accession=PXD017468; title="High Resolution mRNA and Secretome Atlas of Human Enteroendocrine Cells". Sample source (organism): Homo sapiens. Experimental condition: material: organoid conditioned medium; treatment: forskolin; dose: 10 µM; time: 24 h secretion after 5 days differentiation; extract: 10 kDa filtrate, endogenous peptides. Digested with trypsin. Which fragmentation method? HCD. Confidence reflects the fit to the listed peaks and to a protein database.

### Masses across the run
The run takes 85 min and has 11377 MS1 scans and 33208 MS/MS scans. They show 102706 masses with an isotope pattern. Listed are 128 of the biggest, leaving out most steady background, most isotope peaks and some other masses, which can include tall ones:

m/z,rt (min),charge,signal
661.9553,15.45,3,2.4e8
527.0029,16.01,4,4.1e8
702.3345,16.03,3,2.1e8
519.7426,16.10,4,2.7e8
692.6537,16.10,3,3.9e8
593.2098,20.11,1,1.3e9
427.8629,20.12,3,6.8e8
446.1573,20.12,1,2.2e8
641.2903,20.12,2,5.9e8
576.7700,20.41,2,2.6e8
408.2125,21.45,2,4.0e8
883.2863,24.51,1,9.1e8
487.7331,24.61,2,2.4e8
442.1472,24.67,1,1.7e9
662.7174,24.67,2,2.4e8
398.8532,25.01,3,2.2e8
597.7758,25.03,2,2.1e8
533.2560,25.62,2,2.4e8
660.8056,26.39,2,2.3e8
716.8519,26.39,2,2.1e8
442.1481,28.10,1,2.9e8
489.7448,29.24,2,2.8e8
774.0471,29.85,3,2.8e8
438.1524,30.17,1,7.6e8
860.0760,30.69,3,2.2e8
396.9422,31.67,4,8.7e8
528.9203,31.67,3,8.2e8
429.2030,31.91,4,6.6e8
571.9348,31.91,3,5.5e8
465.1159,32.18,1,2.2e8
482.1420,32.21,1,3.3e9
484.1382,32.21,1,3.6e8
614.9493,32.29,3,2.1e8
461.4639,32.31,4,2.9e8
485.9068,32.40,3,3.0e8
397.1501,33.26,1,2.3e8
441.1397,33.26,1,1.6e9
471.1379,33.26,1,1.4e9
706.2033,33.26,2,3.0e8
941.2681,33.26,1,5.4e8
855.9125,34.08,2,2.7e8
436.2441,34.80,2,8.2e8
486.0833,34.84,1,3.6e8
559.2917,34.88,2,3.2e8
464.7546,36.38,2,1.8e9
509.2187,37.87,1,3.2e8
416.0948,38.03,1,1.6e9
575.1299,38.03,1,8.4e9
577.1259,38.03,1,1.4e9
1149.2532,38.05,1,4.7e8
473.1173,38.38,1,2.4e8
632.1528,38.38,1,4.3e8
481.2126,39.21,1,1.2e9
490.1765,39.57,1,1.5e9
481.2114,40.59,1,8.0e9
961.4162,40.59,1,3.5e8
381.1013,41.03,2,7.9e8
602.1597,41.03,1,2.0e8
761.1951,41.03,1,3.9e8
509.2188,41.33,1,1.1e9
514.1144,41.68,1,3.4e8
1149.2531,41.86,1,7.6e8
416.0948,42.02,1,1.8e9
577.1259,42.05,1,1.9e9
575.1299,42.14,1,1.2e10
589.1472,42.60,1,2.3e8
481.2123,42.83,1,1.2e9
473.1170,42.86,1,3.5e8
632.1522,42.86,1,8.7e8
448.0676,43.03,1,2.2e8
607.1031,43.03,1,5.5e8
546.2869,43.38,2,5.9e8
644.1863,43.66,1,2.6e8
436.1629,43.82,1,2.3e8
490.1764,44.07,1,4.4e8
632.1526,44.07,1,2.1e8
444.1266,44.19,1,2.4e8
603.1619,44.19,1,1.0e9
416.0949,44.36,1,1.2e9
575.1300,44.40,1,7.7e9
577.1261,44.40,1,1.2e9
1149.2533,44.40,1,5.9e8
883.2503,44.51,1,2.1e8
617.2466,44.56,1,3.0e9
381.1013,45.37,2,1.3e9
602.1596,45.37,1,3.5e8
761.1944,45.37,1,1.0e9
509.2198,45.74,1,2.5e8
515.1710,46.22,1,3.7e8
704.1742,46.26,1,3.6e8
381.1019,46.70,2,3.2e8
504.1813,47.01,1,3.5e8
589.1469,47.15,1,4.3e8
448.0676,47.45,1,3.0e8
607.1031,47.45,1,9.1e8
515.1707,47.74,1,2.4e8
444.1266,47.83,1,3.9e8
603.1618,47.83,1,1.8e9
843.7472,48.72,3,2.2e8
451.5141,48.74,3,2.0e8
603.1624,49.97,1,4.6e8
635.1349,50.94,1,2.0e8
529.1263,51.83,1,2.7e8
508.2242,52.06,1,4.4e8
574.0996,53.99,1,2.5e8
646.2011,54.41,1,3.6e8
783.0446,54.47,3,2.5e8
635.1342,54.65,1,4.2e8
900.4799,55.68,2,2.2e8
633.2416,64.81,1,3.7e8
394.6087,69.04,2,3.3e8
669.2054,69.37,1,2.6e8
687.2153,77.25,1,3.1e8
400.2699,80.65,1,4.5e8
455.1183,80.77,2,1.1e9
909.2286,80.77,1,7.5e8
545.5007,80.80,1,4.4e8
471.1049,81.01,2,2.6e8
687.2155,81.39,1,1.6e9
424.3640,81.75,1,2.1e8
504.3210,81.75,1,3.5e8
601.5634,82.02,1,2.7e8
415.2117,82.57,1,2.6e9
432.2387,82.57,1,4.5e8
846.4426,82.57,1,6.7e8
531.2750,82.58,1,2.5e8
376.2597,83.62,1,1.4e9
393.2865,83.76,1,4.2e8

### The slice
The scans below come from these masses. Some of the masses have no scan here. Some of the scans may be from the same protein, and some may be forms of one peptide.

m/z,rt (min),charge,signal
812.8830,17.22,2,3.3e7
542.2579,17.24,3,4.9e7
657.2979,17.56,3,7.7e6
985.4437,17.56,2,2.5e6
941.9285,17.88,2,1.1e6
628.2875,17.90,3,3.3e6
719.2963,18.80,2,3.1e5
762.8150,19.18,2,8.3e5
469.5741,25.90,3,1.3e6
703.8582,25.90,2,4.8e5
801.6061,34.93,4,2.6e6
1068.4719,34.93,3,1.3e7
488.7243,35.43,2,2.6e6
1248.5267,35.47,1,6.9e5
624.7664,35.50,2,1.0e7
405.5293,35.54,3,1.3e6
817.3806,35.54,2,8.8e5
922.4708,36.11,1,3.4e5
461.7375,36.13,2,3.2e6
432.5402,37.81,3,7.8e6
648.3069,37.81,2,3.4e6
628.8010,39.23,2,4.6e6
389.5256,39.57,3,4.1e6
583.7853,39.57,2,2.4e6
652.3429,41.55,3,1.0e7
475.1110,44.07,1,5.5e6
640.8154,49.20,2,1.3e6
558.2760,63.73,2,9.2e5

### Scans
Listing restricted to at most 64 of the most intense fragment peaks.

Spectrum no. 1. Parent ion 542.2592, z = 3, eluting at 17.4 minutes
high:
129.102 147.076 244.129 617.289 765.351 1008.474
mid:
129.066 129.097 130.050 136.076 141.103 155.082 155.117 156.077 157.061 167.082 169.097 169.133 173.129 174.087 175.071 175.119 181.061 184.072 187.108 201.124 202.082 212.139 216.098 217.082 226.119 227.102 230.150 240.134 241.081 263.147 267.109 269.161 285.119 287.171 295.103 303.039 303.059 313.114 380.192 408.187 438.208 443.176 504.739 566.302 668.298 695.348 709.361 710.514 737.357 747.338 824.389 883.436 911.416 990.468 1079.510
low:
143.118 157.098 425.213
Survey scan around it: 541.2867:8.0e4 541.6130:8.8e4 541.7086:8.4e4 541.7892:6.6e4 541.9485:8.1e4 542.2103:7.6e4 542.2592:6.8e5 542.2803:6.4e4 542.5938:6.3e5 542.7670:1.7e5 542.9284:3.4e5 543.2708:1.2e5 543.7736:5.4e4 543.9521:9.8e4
Interpretation: SSQGGSLPSEEKGHPQ
Conf.: 99%
Protein: Secretogranin-1 (CHGB, P05060)
Peak labels: 129.066 y1-H2O, 130.050 y1-NH3, 147.076 y1, 157.061 b2-H2O, 173.129 int. SL-CO, 175.071 b2, 184.072 int. GGS-H2O, 201.124 int. SL, 202.082 int. GGS, 216.098 int. SQ, 217.082 int. SE, 226.119 y2-H2O, 227.102 y2-NH3, 244.129 y2, 285.119 b3-H2O, 438.208 y4, 443.176 int. PSEE, 504.739 y9^2+, 566.302 y5, 617.289 b7, 695.348 y6, 824.389 y7, 911.416 y8, 990.468 y9-H2O, 1008.474 y9

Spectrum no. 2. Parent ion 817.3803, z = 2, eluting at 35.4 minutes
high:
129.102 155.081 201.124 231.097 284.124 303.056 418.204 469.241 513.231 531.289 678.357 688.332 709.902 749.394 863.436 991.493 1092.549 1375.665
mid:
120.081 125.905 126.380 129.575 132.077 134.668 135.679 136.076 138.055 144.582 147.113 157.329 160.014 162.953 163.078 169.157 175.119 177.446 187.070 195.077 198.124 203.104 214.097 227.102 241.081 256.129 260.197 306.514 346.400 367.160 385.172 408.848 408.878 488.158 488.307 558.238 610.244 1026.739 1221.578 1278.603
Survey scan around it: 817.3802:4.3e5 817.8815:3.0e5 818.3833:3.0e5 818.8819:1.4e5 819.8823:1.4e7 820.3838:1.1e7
Interpretation: EEPGETQNAFLNER
Conf.: 99%
Protein: Secretogranin-1 (CHGB, P05060)
Peak labels: 120.081 immonium F, 175.119 y1, 231.097 a2, 241.081 b2-H2O, 284.124 int. EPG, 385.172 int. PGET, 418.204 y3, 513.231 int. PGETQ, 531.289 y4, 678.357 y5, 688.332 y12^2+, 749.394 y6, 863.436 y7, 991.493 y8, 1092.549 y9, 1221.578 y10, 1278.603 y11, 1375.665 y12

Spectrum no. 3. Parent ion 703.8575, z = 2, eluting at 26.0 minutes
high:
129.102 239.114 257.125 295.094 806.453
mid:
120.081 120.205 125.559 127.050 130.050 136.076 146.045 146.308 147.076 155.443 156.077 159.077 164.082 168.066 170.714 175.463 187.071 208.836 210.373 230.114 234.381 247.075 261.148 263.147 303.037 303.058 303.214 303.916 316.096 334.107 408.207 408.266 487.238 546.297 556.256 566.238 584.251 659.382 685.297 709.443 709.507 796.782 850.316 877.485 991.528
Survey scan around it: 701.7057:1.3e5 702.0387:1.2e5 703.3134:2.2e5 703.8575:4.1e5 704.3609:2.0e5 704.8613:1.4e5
Interpretation: GETQNAFLNERK
Conf.: 99%
Protein: Secretogranin-1 (CHGB, P05060)
Peak labels: 120.081 immonium F, 129.102 y1-H2O, 159.077 a2, 187.071 b2, 303.214 y2, 546.297 y4, 659.382 y5, 806.453 y6, 877.485 y7, 991.528 y8

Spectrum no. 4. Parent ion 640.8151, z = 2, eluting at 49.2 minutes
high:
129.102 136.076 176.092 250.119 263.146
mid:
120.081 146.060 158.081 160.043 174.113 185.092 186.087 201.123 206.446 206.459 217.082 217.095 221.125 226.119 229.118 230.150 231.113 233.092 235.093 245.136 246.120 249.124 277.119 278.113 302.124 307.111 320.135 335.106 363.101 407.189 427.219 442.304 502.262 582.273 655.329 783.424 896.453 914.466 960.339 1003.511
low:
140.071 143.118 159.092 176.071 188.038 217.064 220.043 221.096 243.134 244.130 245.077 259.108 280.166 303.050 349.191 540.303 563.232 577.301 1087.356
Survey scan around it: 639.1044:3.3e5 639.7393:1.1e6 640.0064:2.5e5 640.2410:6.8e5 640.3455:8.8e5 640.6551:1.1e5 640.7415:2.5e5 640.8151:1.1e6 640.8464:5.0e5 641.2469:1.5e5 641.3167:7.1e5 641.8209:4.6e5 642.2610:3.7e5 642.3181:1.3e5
Interpretation: NYPSLELDKMA
Conf.: 55%
Protein: Secretogranin-1 (CHGB, P05060), if the peptide is right
Peak labels: 136.076 immonium Y, 221.096 y2, 250.119 a2, 278.113 b2, 349.191 y3, 502.262 y9^2+, 577.301 y5, 1003.511 y9

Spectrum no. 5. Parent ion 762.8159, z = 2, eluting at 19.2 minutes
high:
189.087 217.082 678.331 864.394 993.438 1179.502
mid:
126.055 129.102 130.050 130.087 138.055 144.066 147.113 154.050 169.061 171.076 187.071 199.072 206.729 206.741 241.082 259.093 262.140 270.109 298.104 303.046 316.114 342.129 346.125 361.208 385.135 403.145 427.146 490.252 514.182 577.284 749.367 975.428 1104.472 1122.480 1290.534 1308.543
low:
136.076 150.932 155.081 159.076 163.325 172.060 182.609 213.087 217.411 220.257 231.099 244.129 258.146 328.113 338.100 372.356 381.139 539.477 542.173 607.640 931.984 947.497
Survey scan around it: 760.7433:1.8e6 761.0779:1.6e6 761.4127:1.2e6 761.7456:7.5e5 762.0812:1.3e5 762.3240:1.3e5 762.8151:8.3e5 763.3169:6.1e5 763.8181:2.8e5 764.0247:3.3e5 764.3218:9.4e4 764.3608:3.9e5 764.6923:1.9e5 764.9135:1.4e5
Interpretation: SEEGEEDATSEVDK
Conf.: 99%
Protein: Secretogranin-1 (CHGB, P05060)
Peak labels: 129.102 y1-H2O, 130.087 y1-NH3, 147.113 y1, 159.076 int. EG-CO, 169.061 int. EG-H2O, 187.071 int. EG, 189.087 a2, 199.072 b2-H2O, 217.082 b2, 231.099 int. EE-CO, 241.082 int. EE-H2O, 244.129 y2-H2O, 259.093 int. EE, 262.140 y2, 298.104 int. EEG-H2O, 316.114 int. EEG, 328.113 b3-H2O, 346.125 b3, 361.208 y3, 385.135 b4-H2O, 403.145 b4, 490.252 y4, 514.182 b5-H2O, 577.284 y5, 678.331 y6, 749.367 y7, 864.394 y8, 975.428 y9-H2O, 993.438 y9, 1104.472 y10-H2O, 1122.480 y10, 1179.502 y11, 1290.534 y12-H2O, 1308.543 y12

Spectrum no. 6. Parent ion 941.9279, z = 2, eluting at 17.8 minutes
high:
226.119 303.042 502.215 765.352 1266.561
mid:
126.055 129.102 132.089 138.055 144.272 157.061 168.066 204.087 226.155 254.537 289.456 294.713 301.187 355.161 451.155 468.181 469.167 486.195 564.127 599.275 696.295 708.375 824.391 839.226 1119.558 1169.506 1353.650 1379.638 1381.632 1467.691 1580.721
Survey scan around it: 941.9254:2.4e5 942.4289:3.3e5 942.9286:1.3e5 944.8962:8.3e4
Relative to scan 1, this peptide measures about 258.09 Da heavier. Moved by the same mass: that scan's y2 to 502.215 (y4 here), y4 to 696.295 (y6 here), y5 to 824.391 (y7 here), y8 to 1169.506 (y10 here), y9 to 1266.561 (y11 here).
Interpretation: SSQGGSLPSEEKGHPQEE
Conf.: 90%
Protein: Secretogranin-1 (CHGB, P05060)
Peak labels: 157.061 b2-H2O, 226.119 int. PQ, 355.161 int. PQE, 486.195 b6-H2O, 502.215 y4, 599.275 b7-H2O, 696.295 y6, 824.391 y7, 1169.506 y10, 1266.561 y11, 1379.638 y12, 1381.632 b14, 1580.721 y15

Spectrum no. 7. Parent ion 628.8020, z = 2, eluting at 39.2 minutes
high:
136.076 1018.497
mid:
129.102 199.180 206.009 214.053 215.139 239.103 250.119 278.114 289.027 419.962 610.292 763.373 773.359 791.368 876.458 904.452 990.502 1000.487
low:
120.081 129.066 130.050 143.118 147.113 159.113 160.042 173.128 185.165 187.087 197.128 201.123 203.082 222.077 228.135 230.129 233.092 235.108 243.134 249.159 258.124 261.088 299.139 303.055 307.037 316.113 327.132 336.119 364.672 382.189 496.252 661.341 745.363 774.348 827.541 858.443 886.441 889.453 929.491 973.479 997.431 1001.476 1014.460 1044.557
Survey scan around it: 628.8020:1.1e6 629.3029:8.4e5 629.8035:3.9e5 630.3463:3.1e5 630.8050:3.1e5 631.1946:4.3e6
Interpretation: ELDRNYLNYG
Conf.: 75%
Protein: Secretogranin-1 (CHGB, P05060), if the peptide is right
Peak labels: 136.076 immonium Y, 215.139 a2, 228.135 int. LN, 239.103 y2, 243.134 b2, 250.119 int. NY-CO, 278.114 int. NY, 336.119 y3-NH3, 496.252 b4-H2O, 610.292 b5-H2O, 763.373 a6, 773.359 b6-H2O, 774.348 b6-NH3, 791.368 b6, 876.458 a7, 886.441 b7-H2O, 904.452 b7, 990.502 a8, 997.431 y8-NH3, 1000.487 b8-H2O, 1001.476 b8-NH3, 1014.460 y8, 1018.497 b8

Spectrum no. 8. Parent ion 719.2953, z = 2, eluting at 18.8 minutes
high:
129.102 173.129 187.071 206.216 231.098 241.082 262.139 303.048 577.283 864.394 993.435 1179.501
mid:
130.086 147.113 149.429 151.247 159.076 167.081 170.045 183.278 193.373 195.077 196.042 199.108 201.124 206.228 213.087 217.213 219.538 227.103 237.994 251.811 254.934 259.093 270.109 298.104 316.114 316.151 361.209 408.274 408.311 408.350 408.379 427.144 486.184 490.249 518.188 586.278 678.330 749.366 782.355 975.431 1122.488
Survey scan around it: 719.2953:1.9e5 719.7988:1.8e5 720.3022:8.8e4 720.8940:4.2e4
Compared with scan 5, the neutral mass is about 87.04 Da lighter. Recurring here: that scan's y4, y5, y6, y7, y8, y9, y10 and y11.
Interpretation: EEGEEDATSEVDK
Conf.: 90%
Protein: Secretogranin-1 (CHGB, P05060)
Peak labels: 129.102 y1-H2O, 130.086 y1-NH3, 147.113 y1, 159.076 int. EG-CO, 187.071 int. EG, 231.098 a2, 241.082 b2-H2O, 259.093 b2, 262.139 y2, 298.104 b3-H2O, 316.114 b3, 316.151 int. SEV, 361.209 y3, 427.144 b4-H2O, 490.249 y4, 577.283 y5, 678.330 y6, 749.366 y7, 864.394 y8, 975.431 y9-H2O, 993.435 y9, 1122.488 y10, 1179.501 y11

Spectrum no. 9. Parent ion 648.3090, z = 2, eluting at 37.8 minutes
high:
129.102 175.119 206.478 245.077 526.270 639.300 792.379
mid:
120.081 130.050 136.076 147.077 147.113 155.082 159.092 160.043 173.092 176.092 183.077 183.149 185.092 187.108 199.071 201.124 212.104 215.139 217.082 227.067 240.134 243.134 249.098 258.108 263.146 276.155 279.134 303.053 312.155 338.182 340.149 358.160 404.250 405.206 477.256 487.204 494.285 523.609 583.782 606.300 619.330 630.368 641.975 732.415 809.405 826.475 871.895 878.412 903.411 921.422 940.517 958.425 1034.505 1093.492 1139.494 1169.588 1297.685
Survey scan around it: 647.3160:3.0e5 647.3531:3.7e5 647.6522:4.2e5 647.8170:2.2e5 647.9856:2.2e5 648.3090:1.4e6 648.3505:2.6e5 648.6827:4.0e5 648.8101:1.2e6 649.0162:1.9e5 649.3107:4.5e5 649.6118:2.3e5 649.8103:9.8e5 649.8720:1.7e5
Interpretation: EDLEWERYR
Conf.: 99%
Protein: Secretogranin-1 (CHGB, P05060)
Peak labels: 136.076 immonium Y, 159.092 immonium W, 175.119 y1, 215.139 int. LE-CO, 217.082 a2, 227.067 b2-H2O, 243.134 int. LE, 245.077 b2, 338.182 y2, 340.149 b3-H2O, 358.160 b3, 405.206 y5^2+, 477.256 y3-NH3, 487.204 b4, 494.285 y3, 526.270 y7^2+, 583.782 y8^2+, 606.300 y4-NH3, 639.300 parent-H2O^2+, 792.379 y5-NH3, 809.405 y5, 921.422 y6-NH3, 958.425 b7, 1034.505 y7-NH3

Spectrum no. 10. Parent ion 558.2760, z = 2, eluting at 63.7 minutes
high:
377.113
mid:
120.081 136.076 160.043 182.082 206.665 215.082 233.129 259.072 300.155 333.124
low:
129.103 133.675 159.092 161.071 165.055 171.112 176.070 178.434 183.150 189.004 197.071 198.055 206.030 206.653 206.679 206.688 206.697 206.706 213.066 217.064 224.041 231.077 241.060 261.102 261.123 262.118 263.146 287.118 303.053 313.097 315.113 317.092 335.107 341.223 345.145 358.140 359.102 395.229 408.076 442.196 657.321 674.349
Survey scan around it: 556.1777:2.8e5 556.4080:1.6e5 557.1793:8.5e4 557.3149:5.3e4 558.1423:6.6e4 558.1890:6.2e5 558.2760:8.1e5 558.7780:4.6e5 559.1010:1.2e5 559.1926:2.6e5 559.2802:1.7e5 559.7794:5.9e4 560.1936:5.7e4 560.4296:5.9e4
Interpretation: LGELFNPYY
Conf.: 70%
Protein: Secretogranin-1 (CHGB, P05060), if the peptide is right
Peak labels: 120.081 immonium F, 136.076 immonium Y, 171.112 b2, 182.082 y1, 300.155 b3, 345.145 y2, 395.229 b4-H2O, 442.196 y3, 657.321 b6-NH3, 674.349 b6

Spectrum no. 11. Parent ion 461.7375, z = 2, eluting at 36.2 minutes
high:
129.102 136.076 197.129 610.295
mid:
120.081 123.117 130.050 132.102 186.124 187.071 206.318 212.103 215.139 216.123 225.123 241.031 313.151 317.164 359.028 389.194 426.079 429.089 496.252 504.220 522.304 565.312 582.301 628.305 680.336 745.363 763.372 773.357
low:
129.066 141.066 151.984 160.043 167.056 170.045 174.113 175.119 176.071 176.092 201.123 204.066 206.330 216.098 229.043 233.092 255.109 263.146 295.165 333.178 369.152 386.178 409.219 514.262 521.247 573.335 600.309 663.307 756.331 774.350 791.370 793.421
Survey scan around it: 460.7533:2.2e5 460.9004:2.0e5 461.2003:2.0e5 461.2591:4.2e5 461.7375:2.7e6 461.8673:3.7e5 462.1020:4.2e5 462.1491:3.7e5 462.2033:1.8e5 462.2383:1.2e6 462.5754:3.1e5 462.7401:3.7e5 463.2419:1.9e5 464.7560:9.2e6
Interpretation: ELDRNYL
Conf.: 99%
Protein: Secretogranin-1 (CHGB, P05060)
Peak labels: 132.102 y1, 136.076 immonium Y, 215.139 a2, 225.123 b2-H2O, 295.165 y2, 386.178 int. DRN, 496.252 b4-H2O, 514.262 b4, 565.312 y4, 600.309 a5, 610.295 b5-H2O, 628.305 b5, 663.307 y5-NH3, 680.336 y5, 763.372 a6, 773.357 b6-H2O, 791.370 b6, 793.421 y6

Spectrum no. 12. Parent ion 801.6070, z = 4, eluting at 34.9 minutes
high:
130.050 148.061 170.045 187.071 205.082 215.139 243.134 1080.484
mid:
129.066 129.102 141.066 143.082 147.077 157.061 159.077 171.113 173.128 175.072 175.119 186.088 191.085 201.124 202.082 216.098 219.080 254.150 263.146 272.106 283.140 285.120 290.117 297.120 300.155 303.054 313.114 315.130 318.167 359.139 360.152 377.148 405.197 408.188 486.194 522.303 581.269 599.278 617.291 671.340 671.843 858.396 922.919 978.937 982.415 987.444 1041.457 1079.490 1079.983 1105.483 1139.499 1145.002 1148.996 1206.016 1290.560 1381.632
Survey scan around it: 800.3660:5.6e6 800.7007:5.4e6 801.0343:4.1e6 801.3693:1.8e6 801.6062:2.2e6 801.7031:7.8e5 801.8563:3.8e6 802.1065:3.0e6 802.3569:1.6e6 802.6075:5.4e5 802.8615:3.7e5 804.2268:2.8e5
Interpretation: SSQGGSLPSEEKGHPQEESEESNVSMASLGE
Conf.: 90%
Protein: Secretogranin-1 (CHGB, P05060)
Peak labels: 130.050 y1-H2O, 141.066 int. AS-H2O, 147.077 a2, 148.061 y1, 157.061 b2-H2O, 159.077 int. AS, 171.113 int. LG, 173.128 int. SL-CO, 175.072 b2, 186.088 int. QG, 187.071 y2-H2O, 191.085 int. SM-CO, 201.124 int. SL, 202.082 int. SN, 205.082 y2, 216.098 int. SQ, 219.080 int. SM, 272.106 int. SMA-H2O, 285.120 b3-H2O, 290.117 int. SMA, 300.155 y3-H2O, 318.167 y3, 360.152 b4, 377.148 int. SMAS, 405.197 y4, 486.194 b6-H2O, 599.278 b7-H2O, 617.291 b7, 1041.457 b11-H2O, 1105.483 b21^2+, 1148.996 b22^2+, 1206.016 b23^2+, 1290.560 b25-NH3^2+, 1381.632 b14

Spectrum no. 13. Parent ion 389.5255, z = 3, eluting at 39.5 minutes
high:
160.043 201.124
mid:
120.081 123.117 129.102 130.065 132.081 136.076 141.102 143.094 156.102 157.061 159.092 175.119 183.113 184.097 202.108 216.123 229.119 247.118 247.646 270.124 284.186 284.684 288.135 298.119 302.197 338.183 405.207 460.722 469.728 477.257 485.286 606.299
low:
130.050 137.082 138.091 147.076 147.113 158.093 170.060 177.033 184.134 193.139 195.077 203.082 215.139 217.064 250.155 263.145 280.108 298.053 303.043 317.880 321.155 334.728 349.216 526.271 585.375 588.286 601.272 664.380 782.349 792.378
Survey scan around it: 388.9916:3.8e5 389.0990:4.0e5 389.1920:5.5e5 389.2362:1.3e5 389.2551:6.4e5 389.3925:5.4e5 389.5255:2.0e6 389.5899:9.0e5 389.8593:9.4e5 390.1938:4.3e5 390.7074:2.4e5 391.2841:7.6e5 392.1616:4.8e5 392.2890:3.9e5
Compared with scan 9, this peptide measures about 129.05 Da lighter. Shared peaks include scan 9's y1, y2, y5^2+ and y7^2+. Moved by the same mass: that scan's b3 to 229.119 (b2 here).
Interpretation: DLEWERYR
Conf.: 99%
Protein: Secretogranin-1 (CHGB, P05060)
Peak labels: 136.076 immonium Y, 158.093 y1-NH3, 159.092 immonium W, 175.119 y1, 201.124 a2, 229.119 b2, 247.646 y3^2+, 321.155 y2-NH3, 338.183 y2, 405.207 y5^2+, 460.722 y6-H2O^2+, 469.728 y6^2+, 477.257 y3-NH3, 526.271 y7^2+, 601.272 int. EWER, 606.299 y4-NH3, 792.378 y5-NH3

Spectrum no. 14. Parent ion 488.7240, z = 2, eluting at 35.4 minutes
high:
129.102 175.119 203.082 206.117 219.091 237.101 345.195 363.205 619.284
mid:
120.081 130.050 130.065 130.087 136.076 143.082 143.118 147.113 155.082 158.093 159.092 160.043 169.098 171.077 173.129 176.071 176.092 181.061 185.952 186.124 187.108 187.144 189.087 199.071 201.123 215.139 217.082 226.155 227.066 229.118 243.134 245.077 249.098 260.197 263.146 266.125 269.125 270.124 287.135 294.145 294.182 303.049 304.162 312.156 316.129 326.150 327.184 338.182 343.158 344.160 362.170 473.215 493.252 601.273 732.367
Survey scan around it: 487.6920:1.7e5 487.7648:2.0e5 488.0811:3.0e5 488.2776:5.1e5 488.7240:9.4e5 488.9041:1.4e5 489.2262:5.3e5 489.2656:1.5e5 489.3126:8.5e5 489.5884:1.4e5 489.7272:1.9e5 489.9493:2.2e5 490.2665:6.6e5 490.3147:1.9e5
Interpretation: EDLEWER
Conf.: 95%
Protein: Secretogranin-1 (CHGB, P05060)
Peak labels: 158.093 y1-NH3, 159.092 immonium W, 175.119 y1, 217.082 a2, 227.066 b2-H2O, 245.077 b2, 287.135 y2-NH3, 304.162 y2, 473.215 y3-NH3, 601.273 y4-H2O, 619.284 y4, 732.367 y5

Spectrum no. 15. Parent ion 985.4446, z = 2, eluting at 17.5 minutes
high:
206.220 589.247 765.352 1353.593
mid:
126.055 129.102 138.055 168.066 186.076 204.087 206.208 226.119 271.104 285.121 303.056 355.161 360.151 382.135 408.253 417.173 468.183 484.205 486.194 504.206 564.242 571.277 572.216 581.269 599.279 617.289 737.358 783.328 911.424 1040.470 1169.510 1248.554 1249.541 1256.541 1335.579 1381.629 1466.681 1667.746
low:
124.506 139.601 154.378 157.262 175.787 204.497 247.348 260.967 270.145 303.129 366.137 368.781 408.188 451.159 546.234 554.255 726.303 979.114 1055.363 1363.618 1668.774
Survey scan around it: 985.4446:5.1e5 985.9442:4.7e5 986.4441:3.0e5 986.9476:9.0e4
Compared with scan 6, this peptide measures about 87.03 Da heavier. The peaks in common include that scan's b14. Moved by the same mass: that scan's y4 to 589.247 (y5 here), y6 to 783.328 (y7 here), y7 to 911.424 (y8 here), y10 to 1256.541 (y11 here), y11 to 1353.593 (y12 here).
Interpretation: SSQGGSLPSEEKGHPQEES
Conf.: 99%
Protein: Secretogranin-1 (CHGB, P05060)
Peak labels: 226.119 int. PQ, 285.121 b3-H2O, 303.129 b3, 355.161 int. PQE, 360.151 b4, 417.173 b5, 484.205 int. PQEE, 486.194 b6-H2O, 504.206 b6, 572.216 y5-NH3, 589.247 y5, 599.279 b7-H2O, 617.289 b7, 726.303 y6, 783.328 y7, 911.424 y8, 1040.470 y9, 1169.510 y10, 1256.541 y11, 1335.579 y12-H2O, 1353.593 y12, 1363.618 b14-H2O, 1381.629 b14, 1466.681 y13, 1667.746 y16

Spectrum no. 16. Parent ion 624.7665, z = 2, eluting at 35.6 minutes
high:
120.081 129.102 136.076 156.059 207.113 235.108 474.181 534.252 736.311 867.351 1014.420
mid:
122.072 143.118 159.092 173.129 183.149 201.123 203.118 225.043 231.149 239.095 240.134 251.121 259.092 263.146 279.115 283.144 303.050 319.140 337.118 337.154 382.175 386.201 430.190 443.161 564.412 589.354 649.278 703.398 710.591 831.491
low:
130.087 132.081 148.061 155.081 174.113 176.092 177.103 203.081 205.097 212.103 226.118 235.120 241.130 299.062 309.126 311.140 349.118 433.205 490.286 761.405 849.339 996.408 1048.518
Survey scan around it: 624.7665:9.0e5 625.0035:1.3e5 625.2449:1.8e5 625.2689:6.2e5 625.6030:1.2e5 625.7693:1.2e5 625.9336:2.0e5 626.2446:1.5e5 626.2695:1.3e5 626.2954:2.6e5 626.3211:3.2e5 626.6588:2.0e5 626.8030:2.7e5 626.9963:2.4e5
Interpretation: AYFMSDTREE
Conf.: 99%
Protein: Secretogranin-1 (CHGB, P05060)
Peak labels: 120.081 immonium F, 136.076 immonium Y, 148.061 y1, 207.113 a2, 235.108 b2, 251.121 int. FM-CO, 259.092 y2-H2O, 279.115 int. FM, 283.144 int. YF-CO, 311.140 int. YF, 382.175 b3, 433.205 y3, 534.252 y4, 649.278 y5, 736.311 y6, 849.339 y7-H2O, 867.351 y7, 996.408 y8-H2O, 1014.420 y8

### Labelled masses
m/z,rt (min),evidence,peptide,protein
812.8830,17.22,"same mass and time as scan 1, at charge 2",SSQGGSLPSEEKGHPQ,CHGB
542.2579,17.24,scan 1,SSQGGSLPSEEKGHPQ,CHGB
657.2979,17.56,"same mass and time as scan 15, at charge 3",SSQGGSLPSEEKGHPQEES,CHGB
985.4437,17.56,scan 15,SSQGGSLPSEEKGHPQEES,CHGB
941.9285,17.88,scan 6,SSQGGSLPSEEKGHPQEE,CHGB
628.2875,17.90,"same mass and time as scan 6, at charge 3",SSQGGSLPSEEKGHPQEE,CHGB
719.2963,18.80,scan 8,EEGEEDATSEVDK,CHGB
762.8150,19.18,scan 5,SEEGEEDATSEVDK,CHGB
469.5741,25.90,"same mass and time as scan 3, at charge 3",GETQNAFLNERK,CHGB
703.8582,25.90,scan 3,GETQNAFLNERK,CHGB
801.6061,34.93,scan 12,SSQGGSLPSEEKGHPQEESEESNVSMASLGE,CHGB
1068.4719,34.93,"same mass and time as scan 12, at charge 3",SSQGGSLPSEEKGHPQEESEESNVSMASLGE,CHGB
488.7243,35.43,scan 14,EDLEWER,CHGB
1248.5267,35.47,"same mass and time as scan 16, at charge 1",AYFMSDTREE,CHGB
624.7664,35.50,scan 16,AYFMSDTREE,CHGB
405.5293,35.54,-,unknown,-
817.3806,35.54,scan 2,EEPGETQNAFLNER,CHGB
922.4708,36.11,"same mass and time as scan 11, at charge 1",ELDRNYL,CHGB
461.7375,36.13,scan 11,ELDRNYL,CHGB
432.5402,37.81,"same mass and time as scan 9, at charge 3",EDLEWERYR,CHGB
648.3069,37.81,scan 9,EDLEWERYR,CHGB
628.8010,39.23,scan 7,ELDRNYLNYG (uncertain),"CHGB, if the peptide is right"
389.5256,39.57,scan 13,DLEWERYR,CHGB
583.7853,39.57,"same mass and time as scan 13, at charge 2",DLEWERYR,CHGB
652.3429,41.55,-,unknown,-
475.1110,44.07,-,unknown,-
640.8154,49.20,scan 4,NYPSLELDKMA (uncertain),"CHGB, if the peptide is right"
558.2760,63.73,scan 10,LGELFNPYY (uncertain),"CHGB, if the peptide is right"

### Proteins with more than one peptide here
- Scans 1, 2, 3, 5, 6, 8, 9, 11, 12, 13, 14, 15 and 16: 13 peptides of Secretogranin-1 (CHGB, P05060). These scans cover residues 189-203, 263-276, 293-323, 355-363, 428-437 and 466-472 of its 677 residues. Scans 4, 7 and 10 may belong here too.